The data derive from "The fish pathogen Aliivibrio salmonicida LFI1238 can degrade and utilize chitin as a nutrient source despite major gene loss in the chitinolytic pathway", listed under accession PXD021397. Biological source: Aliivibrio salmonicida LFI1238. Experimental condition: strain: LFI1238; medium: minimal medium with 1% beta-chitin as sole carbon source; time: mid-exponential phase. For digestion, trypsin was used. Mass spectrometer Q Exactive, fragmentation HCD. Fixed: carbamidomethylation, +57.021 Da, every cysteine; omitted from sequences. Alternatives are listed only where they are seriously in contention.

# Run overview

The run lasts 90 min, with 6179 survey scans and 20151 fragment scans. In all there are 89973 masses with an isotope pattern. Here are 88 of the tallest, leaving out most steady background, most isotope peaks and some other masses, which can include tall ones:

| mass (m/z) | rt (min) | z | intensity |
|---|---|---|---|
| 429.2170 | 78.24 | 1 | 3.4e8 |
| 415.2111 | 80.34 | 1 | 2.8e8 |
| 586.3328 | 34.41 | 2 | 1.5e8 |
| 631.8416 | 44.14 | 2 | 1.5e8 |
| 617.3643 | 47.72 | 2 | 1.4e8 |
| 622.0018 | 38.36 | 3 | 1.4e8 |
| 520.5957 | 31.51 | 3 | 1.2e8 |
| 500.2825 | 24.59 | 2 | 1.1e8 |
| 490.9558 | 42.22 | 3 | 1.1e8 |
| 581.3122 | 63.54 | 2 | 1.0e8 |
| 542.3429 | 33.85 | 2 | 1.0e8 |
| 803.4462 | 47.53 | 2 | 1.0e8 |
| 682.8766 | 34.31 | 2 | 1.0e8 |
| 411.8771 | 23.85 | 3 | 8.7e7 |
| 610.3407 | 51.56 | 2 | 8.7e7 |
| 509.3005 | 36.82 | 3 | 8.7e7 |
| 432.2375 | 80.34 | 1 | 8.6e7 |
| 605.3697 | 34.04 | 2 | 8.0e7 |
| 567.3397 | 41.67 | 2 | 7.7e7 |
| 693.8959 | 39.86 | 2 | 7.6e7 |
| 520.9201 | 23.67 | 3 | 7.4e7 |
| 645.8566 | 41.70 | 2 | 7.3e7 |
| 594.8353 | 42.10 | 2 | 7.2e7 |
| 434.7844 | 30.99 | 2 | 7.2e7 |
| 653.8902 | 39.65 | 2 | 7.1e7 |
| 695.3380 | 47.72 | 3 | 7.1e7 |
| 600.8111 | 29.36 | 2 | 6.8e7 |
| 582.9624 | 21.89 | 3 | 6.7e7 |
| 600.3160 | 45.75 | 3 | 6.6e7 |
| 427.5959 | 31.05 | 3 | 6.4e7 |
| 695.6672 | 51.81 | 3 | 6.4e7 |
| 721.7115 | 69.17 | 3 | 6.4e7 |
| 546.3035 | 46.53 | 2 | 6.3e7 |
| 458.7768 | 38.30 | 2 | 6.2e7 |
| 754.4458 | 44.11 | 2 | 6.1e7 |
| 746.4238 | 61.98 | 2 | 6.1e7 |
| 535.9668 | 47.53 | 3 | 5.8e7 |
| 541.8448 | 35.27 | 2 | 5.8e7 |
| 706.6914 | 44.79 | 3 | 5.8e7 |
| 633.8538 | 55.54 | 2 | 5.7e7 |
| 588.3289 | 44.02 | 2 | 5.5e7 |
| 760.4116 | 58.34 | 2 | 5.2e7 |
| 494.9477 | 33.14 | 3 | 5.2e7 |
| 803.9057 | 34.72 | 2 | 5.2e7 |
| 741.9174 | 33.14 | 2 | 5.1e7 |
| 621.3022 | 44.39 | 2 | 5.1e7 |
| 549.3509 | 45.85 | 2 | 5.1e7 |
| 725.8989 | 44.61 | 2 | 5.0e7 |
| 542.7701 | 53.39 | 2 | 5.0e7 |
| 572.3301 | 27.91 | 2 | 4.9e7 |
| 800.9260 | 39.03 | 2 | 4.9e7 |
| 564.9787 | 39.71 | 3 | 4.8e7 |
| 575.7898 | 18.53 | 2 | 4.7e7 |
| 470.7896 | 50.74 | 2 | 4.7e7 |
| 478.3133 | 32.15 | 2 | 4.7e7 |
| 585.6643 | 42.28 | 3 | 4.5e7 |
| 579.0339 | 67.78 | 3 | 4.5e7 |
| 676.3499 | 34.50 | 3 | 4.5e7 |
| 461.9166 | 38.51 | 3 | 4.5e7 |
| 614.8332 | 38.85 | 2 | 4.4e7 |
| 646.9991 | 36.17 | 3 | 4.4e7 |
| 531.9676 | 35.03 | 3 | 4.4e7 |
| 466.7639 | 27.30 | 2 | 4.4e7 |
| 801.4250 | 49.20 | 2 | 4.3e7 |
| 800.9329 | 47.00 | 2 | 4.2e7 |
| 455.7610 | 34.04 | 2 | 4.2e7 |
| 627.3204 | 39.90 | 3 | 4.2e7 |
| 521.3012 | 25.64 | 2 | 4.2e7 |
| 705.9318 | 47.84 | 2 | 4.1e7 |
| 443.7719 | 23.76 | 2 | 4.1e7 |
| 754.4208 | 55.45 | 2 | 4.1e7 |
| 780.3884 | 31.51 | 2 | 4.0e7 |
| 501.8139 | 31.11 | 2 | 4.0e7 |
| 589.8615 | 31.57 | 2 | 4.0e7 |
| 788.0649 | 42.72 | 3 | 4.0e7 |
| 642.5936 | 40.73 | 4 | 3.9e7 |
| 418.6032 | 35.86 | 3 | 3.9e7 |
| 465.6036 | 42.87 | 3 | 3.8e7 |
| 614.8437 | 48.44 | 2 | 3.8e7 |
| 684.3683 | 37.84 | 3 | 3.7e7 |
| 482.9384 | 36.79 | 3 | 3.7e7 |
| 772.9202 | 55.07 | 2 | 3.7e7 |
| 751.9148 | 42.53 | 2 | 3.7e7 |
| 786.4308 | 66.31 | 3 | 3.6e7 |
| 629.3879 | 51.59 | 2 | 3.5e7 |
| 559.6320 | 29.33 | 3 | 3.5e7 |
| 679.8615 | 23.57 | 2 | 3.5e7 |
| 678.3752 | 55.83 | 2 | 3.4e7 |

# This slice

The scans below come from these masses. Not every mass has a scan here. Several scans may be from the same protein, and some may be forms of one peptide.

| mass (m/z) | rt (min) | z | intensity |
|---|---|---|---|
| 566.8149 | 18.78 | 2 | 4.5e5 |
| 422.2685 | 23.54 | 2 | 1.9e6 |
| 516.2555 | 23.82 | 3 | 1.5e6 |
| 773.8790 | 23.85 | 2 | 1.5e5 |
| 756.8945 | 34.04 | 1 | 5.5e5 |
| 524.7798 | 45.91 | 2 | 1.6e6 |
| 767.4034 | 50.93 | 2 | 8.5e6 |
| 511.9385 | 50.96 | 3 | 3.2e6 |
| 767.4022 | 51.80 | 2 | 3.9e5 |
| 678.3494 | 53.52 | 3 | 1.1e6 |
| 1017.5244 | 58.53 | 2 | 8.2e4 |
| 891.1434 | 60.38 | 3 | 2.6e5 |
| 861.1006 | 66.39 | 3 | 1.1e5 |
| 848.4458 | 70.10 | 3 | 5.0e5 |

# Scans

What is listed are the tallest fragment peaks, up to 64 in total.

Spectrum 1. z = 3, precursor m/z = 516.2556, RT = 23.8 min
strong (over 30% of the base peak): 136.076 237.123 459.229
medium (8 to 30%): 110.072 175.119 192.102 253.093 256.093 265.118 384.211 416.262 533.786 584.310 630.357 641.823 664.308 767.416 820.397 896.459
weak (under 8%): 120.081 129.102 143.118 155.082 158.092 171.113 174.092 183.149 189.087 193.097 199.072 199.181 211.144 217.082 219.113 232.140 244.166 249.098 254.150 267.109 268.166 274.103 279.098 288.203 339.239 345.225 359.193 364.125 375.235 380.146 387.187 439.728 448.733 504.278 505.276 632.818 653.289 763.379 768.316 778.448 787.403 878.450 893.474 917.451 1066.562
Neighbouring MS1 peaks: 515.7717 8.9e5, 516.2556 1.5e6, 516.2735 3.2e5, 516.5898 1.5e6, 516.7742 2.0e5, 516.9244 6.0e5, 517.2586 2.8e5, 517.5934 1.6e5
Call: TYDTGIEHDVALGR [99%]
Protein: Amino acid ABC transporter,substrate-binding protein (VSAL_I0008, B6EP45)
Fragment annotation: 175.12 = y1 | 232.14 = y2 | 345.23 = y3 | 416.26 = y4 | 630.36 = y6 | 767.42 = y7 | 384.21 = y7^2 | 896.46 = y8 | 448.73 = y8^2 | 505.28 = y9^2 | 1066.56 = y10 | 533.79 = y10^2 | 584.31 = y11^2 | 641.82 = y12^2 | 265.12 = b2 | 380.15 = b3 | 158.09 = y1-NH3 | 878.45 = y8-H2O | 439.73 = y8-H2O^2 | 632.82 = y12-H2O^2 | 237.12 = a2 | 143.12 = GI-CO internal | 171.11 = GI internal | 189.09 = DT-CO internal | 199.07 = DT-H2O internal | 217.08 = DT internal | 249.10 = EH-H2O internal | 253.09 = HD internal | 256.09 = DTG-H2O internal | 267.11 = EH internal | 274.10 = DTG internal | 279.10 = YD internal | 387.19 = DTGI internal | 110.07 = H immonium | 136.08 = Y immonium
Probable co-eluting peptide: LPGVCELSR, charge 2, m/z 515.77; its peaks: 211.14 = b2 | 268.17 = b3 | 375.24 = y3 | 504.28 = y4 | 664.31 = y5 | 763.38 = y6 | 820.40 = y7 | 917.45 = y8

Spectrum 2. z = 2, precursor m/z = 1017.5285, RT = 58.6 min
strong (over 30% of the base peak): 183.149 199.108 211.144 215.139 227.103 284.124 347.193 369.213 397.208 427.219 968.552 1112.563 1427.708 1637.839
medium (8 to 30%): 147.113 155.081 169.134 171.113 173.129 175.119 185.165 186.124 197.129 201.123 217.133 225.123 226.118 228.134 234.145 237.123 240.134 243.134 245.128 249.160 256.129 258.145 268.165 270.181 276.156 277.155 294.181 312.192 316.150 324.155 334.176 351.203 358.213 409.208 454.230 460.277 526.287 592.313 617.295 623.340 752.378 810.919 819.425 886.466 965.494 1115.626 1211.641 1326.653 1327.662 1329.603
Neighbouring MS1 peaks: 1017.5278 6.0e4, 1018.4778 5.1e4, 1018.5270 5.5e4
Call: LGPEPLTDVFNVEYLAEK [99%]
Protein: Formamidopyrimidine-DNA glycosylase (mutM, B6EPB5)
Fragment annotation: 147.11 = y1 | 276.16 = y2 | 347.19 = y3 | 460.28 = y4 | 623.34 = y5 | 752.38 = y6 | 965.49 = y8 | 1112.56 = y9 | 1211.64 = y10 | 1326.65 = y11 | 1427.71 = y12 | 1637.84 = y14 | 819.43 = y14^2 | 171.11 = b2 | 268.17 = b3 | 397.21 = b4 | 258.15 = y2-H2O | 810.92 = y14-NH3^2 | 369.21 = a4 | 284.12 = GPE internal | 294.18 = PLT-H2O internal | 312.19 = PLT internal | 316.15 = TDV internal | 324.16 = PEP internal | 427.22 = PLTD internal | 526.29 = PLTDV internal | 1327.66 = y11 13C

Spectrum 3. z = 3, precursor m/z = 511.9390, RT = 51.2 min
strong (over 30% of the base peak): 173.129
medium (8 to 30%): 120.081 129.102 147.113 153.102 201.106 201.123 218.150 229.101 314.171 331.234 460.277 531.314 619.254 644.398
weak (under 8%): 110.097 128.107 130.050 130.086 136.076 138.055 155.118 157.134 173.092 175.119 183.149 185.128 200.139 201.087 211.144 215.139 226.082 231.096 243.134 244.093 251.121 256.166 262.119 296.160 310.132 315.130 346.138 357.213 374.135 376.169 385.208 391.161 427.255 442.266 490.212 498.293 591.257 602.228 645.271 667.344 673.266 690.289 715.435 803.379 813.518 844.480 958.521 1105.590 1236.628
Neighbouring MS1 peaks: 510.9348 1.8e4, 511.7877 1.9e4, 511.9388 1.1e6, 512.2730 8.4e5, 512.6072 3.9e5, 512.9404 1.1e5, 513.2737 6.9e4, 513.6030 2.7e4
Call: TVPMFNEALAELAK [99%]
Protein: Small ribosomal subunit protein uS2 (rpsB, B6EK57)
Fragment annotation: 147.11 = y1 | 218.15 = y2 | 331.23 = y3 | 460.28 = y4 | 531.31 = y5 | 644.40 = y6 | 715.44 = y7 | 844.48 = y8 | 958.52 = y9 | 1105.59 = y10 | 1236.63 = y11 | 667.34 = y12^2 | 201.12 = b2 | 129.10 = y1-H2O | 130.09 = y1-NH3 | 200.14 = y2-H2O | 442.27 = y4-H2O | 173.13 = a2 | 157.13 = AL-CO internal | 173.09 = EA-CO internal | 185.13 = AL internal | 201.09 = EA internal | 201.11 = PM-CO internal | 215.14 = EL-CO internal | 226.08 = NE-H2O internal | 229.10 = PM internal | 243.13 = EL internal | 244.09 = NE internal | 256.17 = ALA internal | 262.12 = FN internal | 296.16 = EAL-H2O internal | 314.17 = EAL internal | 315.13 = NEA internal | 376.17 = PMF internal | 385.21 = EALA internal | 391.16 = FNE internal | 427.26 = LAEL internal | 490.21 = PMFN internal | 619.25 = PMFNE internal | 690.29 = PMFNEA internal | 120.08 = F immonium

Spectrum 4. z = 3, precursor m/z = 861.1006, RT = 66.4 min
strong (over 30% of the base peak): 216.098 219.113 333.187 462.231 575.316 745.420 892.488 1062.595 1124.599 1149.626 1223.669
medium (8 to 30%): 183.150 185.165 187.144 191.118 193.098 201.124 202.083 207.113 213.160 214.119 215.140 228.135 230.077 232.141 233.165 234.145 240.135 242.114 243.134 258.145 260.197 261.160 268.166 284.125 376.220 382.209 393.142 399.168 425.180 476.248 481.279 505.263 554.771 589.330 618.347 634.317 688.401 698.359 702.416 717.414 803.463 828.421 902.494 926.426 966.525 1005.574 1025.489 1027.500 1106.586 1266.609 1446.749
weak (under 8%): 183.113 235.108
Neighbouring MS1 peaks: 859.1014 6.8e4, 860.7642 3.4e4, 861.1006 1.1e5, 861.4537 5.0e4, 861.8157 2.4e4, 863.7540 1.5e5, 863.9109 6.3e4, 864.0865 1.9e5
Call: NDYKIEYVTASFSGLFGLLETGR with an M+1 precursor [90%]
Protein: Amino acid ABC transporter,substrate-binding protein (VSAL_I0008, B6EP45)
Fragment annotation: 232.14 = y2 | 333.19 = y3 | 462.23 = y4 | 575.32 = y5 | 688.40 = y6 | 745.42 = y7 | 892.49 = y8 | 1005.57 = y9 | 1062.60 = y10 | 1149.63 = y11 | 230.08 = b2 | 393.14 = b3 | 634.32 = b5 | 926.43 = b7 | 1025.49 = b8 | 554.77 = b9-H2O^2 | 1266.61 = b11-H2O | 202.08 = a2 | 183.11 = VT-H2O internal | 201.12 = VT internal | 207.11 = SF-CO internal | 215.14 = IE-CO internal | 233.17 = LF-CO internal | 235.11 = SF internal | 240.14 = SGL-H2O internal | 243.13 = IE internal | 258.15 = SGL internal | 261.16 = LF internal | 505.26 = IEYV internal

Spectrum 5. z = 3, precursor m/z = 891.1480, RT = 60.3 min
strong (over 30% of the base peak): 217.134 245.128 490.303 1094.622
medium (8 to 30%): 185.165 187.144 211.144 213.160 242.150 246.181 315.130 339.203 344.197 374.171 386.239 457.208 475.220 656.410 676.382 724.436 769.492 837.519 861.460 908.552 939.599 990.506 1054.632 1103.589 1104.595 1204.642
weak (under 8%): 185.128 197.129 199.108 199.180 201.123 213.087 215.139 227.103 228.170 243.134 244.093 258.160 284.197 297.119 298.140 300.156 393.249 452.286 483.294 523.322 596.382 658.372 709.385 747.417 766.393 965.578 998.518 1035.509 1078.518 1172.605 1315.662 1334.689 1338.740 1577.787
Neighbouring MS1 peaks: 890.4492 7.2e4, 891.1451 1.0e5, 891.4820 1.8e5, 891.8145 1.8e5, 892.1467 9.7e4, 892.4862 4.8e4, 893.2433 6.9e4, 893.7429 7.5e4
Call: KSGLPLQLAGEPFETIENAWPFVK [99%]
Protein: Amino acid ABC transporter,substrate-binding protein (VSAL_I0008, B6EP45)
Fragment annotation: 246.18 = y2 | 393.25 = y3 | 197.13 = y3^2 | 490.30 = y4 | 676.38 = y5 | 747.42 = y6 | 861.46 = y7 | 990.51 = y8 | 1103.59 = y9 | 1204.64 = y10 | 1577.79 = y13 | 386.24 = b4 | 483.29 = b5 | 242.15 = b5^2 | 596.38 = b6 | 724.44 = b7 | 837.52 = b8 | 908.55 = b9 | 965.58 = b10 | 1094.62 = b11 | 1338.74 = b13 | 998.52 = b19^2 | 228.17 = y2-H2O | 1315.66 = y11-H2O | 199.11 = b2-NH3 | 185.13 = LA internal | 187.14 = TI-CO internal | 211.14 = LP internal | 215.14 = TI internal | 217.13 = PF-CO internal | 227.10 = EP internal | 243.13 = IE internal | 244.09 = EN internal | 245.13 = PF internal | 297.12 = ENA-H2O internal | 315.13 = ENA internal | 339.20 = PLQ internal | 344.20 = PFV internal | 374.17 = EPF internal | 452.29 = LPLQ internal | 475.22 = PFET internal | 523.32 = PLQLA internal | 1104.60 = y9 13C

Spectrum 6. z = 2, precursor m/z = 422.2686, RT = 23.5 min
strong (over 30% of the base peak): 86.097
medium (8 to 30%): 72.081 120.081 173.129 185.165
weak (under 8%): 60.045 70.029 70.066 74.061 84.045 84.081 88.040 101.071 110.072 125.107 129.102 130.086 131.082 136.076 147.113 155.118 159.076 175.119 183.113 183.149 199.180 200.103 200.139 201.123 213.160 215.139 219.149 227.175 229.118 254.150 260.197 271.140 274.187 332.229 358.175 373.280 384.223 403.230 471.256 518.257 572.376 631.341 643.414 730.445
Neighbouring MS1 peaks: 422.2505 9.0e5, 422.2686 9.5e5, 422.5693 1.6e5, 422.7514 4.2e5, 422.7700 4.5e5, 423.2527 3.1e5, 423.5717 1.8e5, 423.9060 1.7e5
Call: LSAAQLIK [99%]
Protein: Amino acid ABC transporter,substrate-binding protein (VSAL_I0008, B6EP45)
Fragment annotation: 147.11 = y1 | 260.20 = y2 | 373.28 = y3 | 572.38 = y5 | 643.41 = y6 | 730.45 = y7 | 201.12 = b2 | 471.26 = b5 | 129.10 = y1-H2O | 130.09 = y1-NH3 | 183.11 = b2-H2O | 254.15 = b3-H2O | 173.13 = a2 | 131.08 = SA-CO internal | 159.08 = SA internal | 199.18 = LI-CO internal | 200.10 = AQ internal | 227.18 = LI internal | 271.14 = AAQ internal | 358.18 = SAAQ internal | 384.22 = AAQL internal | 60.05 = S immonium | 84.05 = Q-NH3 immonium | 84.08 = K-NH3 immonium | 86.10 = L/I immonium | 101.07 = Q immonium

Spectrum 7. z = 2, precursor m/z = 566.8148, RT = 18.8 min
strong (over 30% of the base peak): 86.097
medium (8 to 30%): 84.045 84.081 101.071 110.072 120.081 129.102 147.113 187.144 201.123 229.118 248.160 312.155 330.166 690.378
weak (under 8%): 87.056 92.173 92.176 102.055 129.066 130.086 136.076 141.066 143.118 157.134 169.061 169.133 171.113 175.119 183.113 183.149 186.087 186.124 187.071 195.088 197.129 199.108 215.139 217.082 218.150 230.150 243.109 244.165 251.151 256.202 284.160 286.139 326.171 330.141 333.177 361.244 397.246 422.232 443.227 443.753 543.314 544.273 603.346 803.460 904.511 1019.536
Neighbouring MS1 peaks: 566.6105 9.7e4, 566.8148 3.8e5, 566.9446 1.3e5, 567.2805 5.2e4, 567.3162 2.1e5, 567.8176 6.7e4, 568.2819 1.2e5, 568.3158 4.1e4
Call: IDTISNQITK [99%]
Protein: Amino acid ABC transporter,substrate-binding protein (VSAL_I0008, B6EP45)
Fragment annotation: 147.11 = y1 | 248.16 = y2 | 361.24 = y3 | 603.35 = y5 | 690.38 = y6 | 803.46 = y7 | 904.51 = y8 | 1019.54 = y9 | 229.12 = b2 | 330.17 = b3 | 129.10 = y1-H2O | 130.09 = y1-NH3 | 230.15 = y2-H2O | 443.75 = y8-H2O^2 | 312.16 = b3-H2O | 201.12 = a2 | 187.14 = TI-CO internal | 197.13 = TI-H2O internal | 215.14 = TI internal | 217.08 = DT internal | 243.11 = NQ internal | 330.14 = SNQ internal | 443.23 = ISNQ internal | 84.05 = Q-NH3 immonium | 84.08 = K-NH3 immonium | 86.10 = L/I immonium | 87.06 = N immonium | 101.07 = Q immonium

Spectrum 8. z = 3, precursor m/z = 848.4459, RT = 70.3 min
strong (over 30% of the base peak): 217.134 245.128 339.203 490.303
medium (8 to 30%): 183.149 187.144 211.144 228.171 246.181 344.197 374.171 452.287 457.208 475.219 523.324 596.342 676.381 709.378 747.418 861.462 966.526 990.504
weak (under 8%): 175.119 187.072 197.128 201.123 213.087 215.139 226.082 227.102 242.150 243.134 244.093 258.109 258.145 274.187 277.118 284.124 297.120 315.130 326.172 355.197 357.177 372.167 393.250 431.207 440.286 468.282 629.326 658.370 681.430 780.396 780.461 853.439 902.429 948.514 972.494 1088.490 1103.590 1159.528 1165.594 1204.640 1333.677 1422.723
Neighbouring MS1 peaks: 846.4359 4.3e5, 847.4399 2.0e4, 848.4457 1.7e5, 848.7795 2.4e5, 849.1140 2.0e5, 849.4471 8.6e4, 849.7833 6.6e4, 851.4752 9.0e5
Relative to scan 5, the neutral mass is about 128.11 Da lighter. Shared peaks include that scan's y3^2, y4, y5, y6, y7, y8, y9 and y10. Shifted by that mass: that scan's b5 to 355.20 (b4 here), b6 to 468.28 (b5 here), b7 to 596.34 (b6 here), b9 to 780.46 (b8 here), b11 to 966.53 (b10 here).
Call: SGLPLQLAGEPFETIENAWPFVK [99%]
Protein: Amino acid ABC transporter,substrate-binding protein (VSAL_I0008, B6EP45)
Fragment annotation: 246.18 = y2 | 393.25 = y3 | 197.13 = y3^2 | 490.30 = y4 | 676.38 = y5 | 747.42 = y6 | 861.46 = y7 | 990.50 = y8 | 1103.59 = y9 | 1204.64 = y10 | 1333.68 = y11 | 258.15 = b3 | 355.20 = b4 | 468.28 = b5 | 596.34 = b6 | 780.46 = b8 | 966.53 = b10 | 228.17 = y2-H2O | 972.49 = y8-H2O | 780.40 = y13-H2O^2 | 948.51 = b10-H2O | 1422.72 = b14-H2O | 440.29 = a5 | 183.15 = LP-CO internal | 187.07 = GE internal | 187.14 = TI-CO internal | 211.14 = LP internal | 215.14 = TI internal | 217.13 = PF-CO internal | 226.08 = EN-H2O internal | 227.10 = EP internal | 242.15 = LQ internal | 243.13 = IE internal | 244.09 = EN internal | 245.13 = PF internal | 258.11 = AGE internal | 277.12 = FE internal | 284.12 = GEP internal | 297.12 = ENA-H2O internal | 315.13 = ENA internal | 339.20 = PLQ internal | 344.20 = PFV internal | 357.18 = IEN internal | 372.17 = NAW internal | 374.17 = EPF internal | 431.21 = WPF internal | 452.29 = LPLQ internal | 475.22 = PFET internal | 523.32 = PLQLA internal

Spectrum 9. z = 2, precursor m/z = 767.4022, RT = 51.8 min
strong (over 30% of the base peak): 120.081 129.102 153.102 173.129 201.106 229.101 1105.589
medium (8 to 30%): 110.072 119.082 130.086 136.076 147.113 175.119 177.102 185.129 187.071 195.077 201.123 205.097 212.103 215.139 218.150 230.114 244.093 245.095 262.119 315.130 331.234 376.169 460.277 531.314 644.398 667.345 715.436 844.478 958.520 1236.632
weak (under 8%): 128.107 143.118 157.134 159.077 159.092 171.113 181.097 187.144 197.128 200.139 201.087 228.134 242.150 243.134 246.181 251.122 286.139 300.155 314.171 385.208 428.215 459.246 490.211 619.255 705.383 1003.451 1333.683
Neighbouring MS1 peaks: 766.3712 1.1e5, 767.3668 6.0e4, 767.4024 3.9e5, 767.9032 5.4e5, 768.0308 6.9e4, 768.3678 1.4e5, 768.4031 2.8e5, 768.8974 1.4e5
The same neutral mass as scan 3, at another charge. Shared peaks include that scan's y5, y6, y7, y8, y9, y10, y11 and y12^2.
Call: TVPMFNEALAELAK [99%]
Protein: Small ribosomal subunit protein uS2 (rpsB, B6EK57)
Fragment annotation: 147.11 = y1 | 218.15 = y2 | 331.23 = y3 | 460.28 = y4 | 531.31 = y5 | 644.40 = y6 | 715.44 = y7 | 844.48 = y8 | 958.52 = y9 | 1105.59 = y10 | 1236.63 = y11 | 1333.68 = y12 | 667.35 = y12^2 | 201.12 = b2 | 129.10 = y1-H2O | 130.09 = y1-NH3 | 200.14 = y2-H2O | 173.13 = a2 | 314.17 = EAL internal | 315.13 = NEA internal | 376.17 = PMF internal | 385.21 = EALA internal | 428.22 = NEAL internal | 490.21 = PMFN internal | 619.26 = PMFNE internal | 120.08 = F immonium

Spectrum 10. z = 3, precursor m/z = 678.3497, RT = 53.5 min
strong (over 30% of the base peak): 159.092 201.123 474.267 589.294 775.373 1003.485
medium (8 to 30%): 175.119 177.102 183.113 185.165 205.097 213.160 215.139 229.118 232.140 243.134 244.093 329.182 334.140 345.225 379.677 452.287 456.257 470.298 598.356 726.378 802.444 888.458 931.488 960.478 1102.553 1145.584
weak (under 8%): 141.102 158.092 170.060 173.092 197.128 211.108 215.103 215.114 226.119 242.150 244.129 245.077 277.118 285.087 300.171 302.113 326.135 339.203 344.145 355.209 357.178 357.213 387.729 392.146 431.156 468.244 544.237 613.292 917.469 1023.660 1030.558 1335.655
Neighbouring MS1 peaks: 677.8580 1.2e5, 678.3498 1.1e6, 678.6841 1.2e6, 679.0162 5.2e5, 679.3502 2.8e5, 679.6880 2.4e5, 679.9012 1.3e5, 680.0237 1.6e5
Call: LDKLQGFEVDLWDEIGR [99%]
Protein: Amino acid ABC transporter,substrate-binding protein (VSAL_I0008, B6EP45)
Fragment annotation: 175.12 = y1 | 232.14 = y2 | 345.23 = y3 | 474.27 = y4 | 589.29 = y5 | 775.37 = y6 | 888.46 = y7 | 1003.49 = y8 | 1102.55 = y9 | 960.48 = y16^2 | 229.12 = b2 | 357.21 = b3 | 470.30 = b4 | 598.36 = b5 | 802.44 = b7 | 931.49 = b8 | 1030.56 = b9 | 1145.58 = b10 | 158.09 = y1-NH3 | 215.11 = y2-NH3 | 456.26 = y4-H2O | 379.68 = y6-NH3^2 | 211.11 = b2-H2O | 339.20 = b3-H2O | 452.29 = b4-H2O | 201.12 = a2 | 177.10 = GF-CO internal | 205.10 = GF internal | 215.10 = VD internal | 215.14 = EI-CO internal | 242.15 = LQ internal | 243.13 = EI internal | 244.13 = DK internal | 245.08 = DE internal | 277.12 = FE internal | 300.17 = LW internal | 302.11 = WD internal | 326.14 = EVD-H2O internal | 334.14 = GFE internal | 344.15 = EVD internal | 431.16 = WDE internal | 544.24 = LWDE internal | 159.09 = W immonium

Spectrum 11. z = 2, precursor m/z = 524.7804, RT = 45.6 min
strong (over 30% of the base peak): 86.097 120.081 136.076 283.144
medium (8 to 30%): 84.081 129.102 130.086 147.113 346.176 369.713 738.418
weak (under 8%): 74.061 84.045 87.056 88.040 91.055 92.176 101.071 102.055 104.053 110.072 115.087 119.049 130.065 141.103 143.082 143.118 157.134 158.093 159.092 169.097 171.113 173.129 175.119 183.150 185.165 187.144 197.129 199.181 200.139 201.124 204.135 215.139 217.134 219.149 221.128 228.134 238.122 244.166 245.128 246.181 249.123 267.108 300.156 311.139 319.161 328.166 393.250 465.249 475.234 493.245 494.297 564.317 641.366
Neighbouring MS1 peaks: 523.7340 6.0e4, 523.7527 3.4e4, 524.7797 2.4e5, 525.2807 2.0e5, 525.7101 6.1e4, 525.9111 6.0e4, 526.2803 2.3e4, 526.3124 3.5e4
Call: YFPFTFVK [99%]
Protein: Amino acid ABC transporter,substrate-binding protein (VSAL_I0008, B6EP45)
Fragment annotation: 147.11 = y1 | 246.18 = y2 | 393.25 = y3 | 494.30 = y4 | 641.37 = y5 | 738.42 = y6 | 369.71 = y6^2 | 311.14 = b2 | 129.10 = y1-H2O | 130.09 = y1-NH3 | 283.14 = a2 | 217.13 = FP-CO internal | 221.13 = FT-CO internal | 245.13 = FP internal | 249.12 = FT internal | 328.17 = PFT-H2O internal | 346.18 = PFT internal | 493.25 = FPFT internal | 74.06 = T immonium | 84.08 = K-NH3 immonium | 120.08 = F immonium | 136.08 = Y immonium

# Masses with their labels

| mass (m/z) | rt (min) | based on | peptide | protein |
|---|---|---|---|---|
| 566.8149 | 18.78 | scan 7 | IDTISNQITK | Amino acid ABC transporter,substrate-binding protein (B6EP45) |
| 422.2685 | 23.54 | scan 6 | LSAAQLIK | Amino acid ABC transporter,substrate-binding protein (B6EP45) |
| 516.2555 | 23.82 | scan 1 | TYDTGIEHDVALGR | Amino acid ABC transporter,substrate-binding protein (B6EP45) |
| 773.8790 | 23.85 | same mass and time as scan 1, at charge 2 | TYDTGIEHDVALGR | Amino acid ABC transporter,substrate-binding protein (B6EP45) |
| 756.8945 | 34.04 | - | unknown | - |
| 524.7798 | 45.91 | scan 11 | YFPFTFVK | Amino acid ABC transporter,substrate-binding protein (B6EP45) |
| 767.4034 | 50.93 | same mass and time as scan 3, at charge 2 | TVPMFNEALAELAK | rpsB |
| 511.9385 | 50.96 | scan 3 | TVPMFNEALAELAK | rpsB |
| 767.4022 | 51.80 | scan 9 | TVPMFNEALAELAK | rpsB |
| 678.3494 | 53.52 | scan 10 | LDKLQGFEVDLWDEIGR | Amino acid ABC transporter,substrate-binding protein (B6EP45) |
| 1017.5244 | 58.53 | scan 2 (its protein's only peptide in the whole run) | LGPEPLTDVFNVEYLAEK | mutM (rests on one peptide) |
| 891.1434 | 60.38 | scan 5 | KSGLPLQLAGEPFETIENAWPFVK | Amino acid ABC transporter,substrate-binding protein (B6EP45) |
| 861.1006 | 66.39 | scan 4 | NDYKIEYVTASFSGLFGLLETGR with an M+1 precursor | Amino acid ABC transporter,substrate-binding protein (B6EP45) |
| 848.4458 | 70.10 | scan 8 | SGLPLQLAGEPFETIENAWPFVK | Amino acid ABC transporter,substrate-binding protein (B6EP45) |

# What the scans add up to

- Scans 1, 4, 5, 6, 7, 8, 10 and 11: 8 peptides of Amino acid ABC transporter,substrate-binding protein (VSAL_I0008, B6EP45). These scans cover residues 35-59, 61-93, 159-172 and 181-212 of its 250 residues.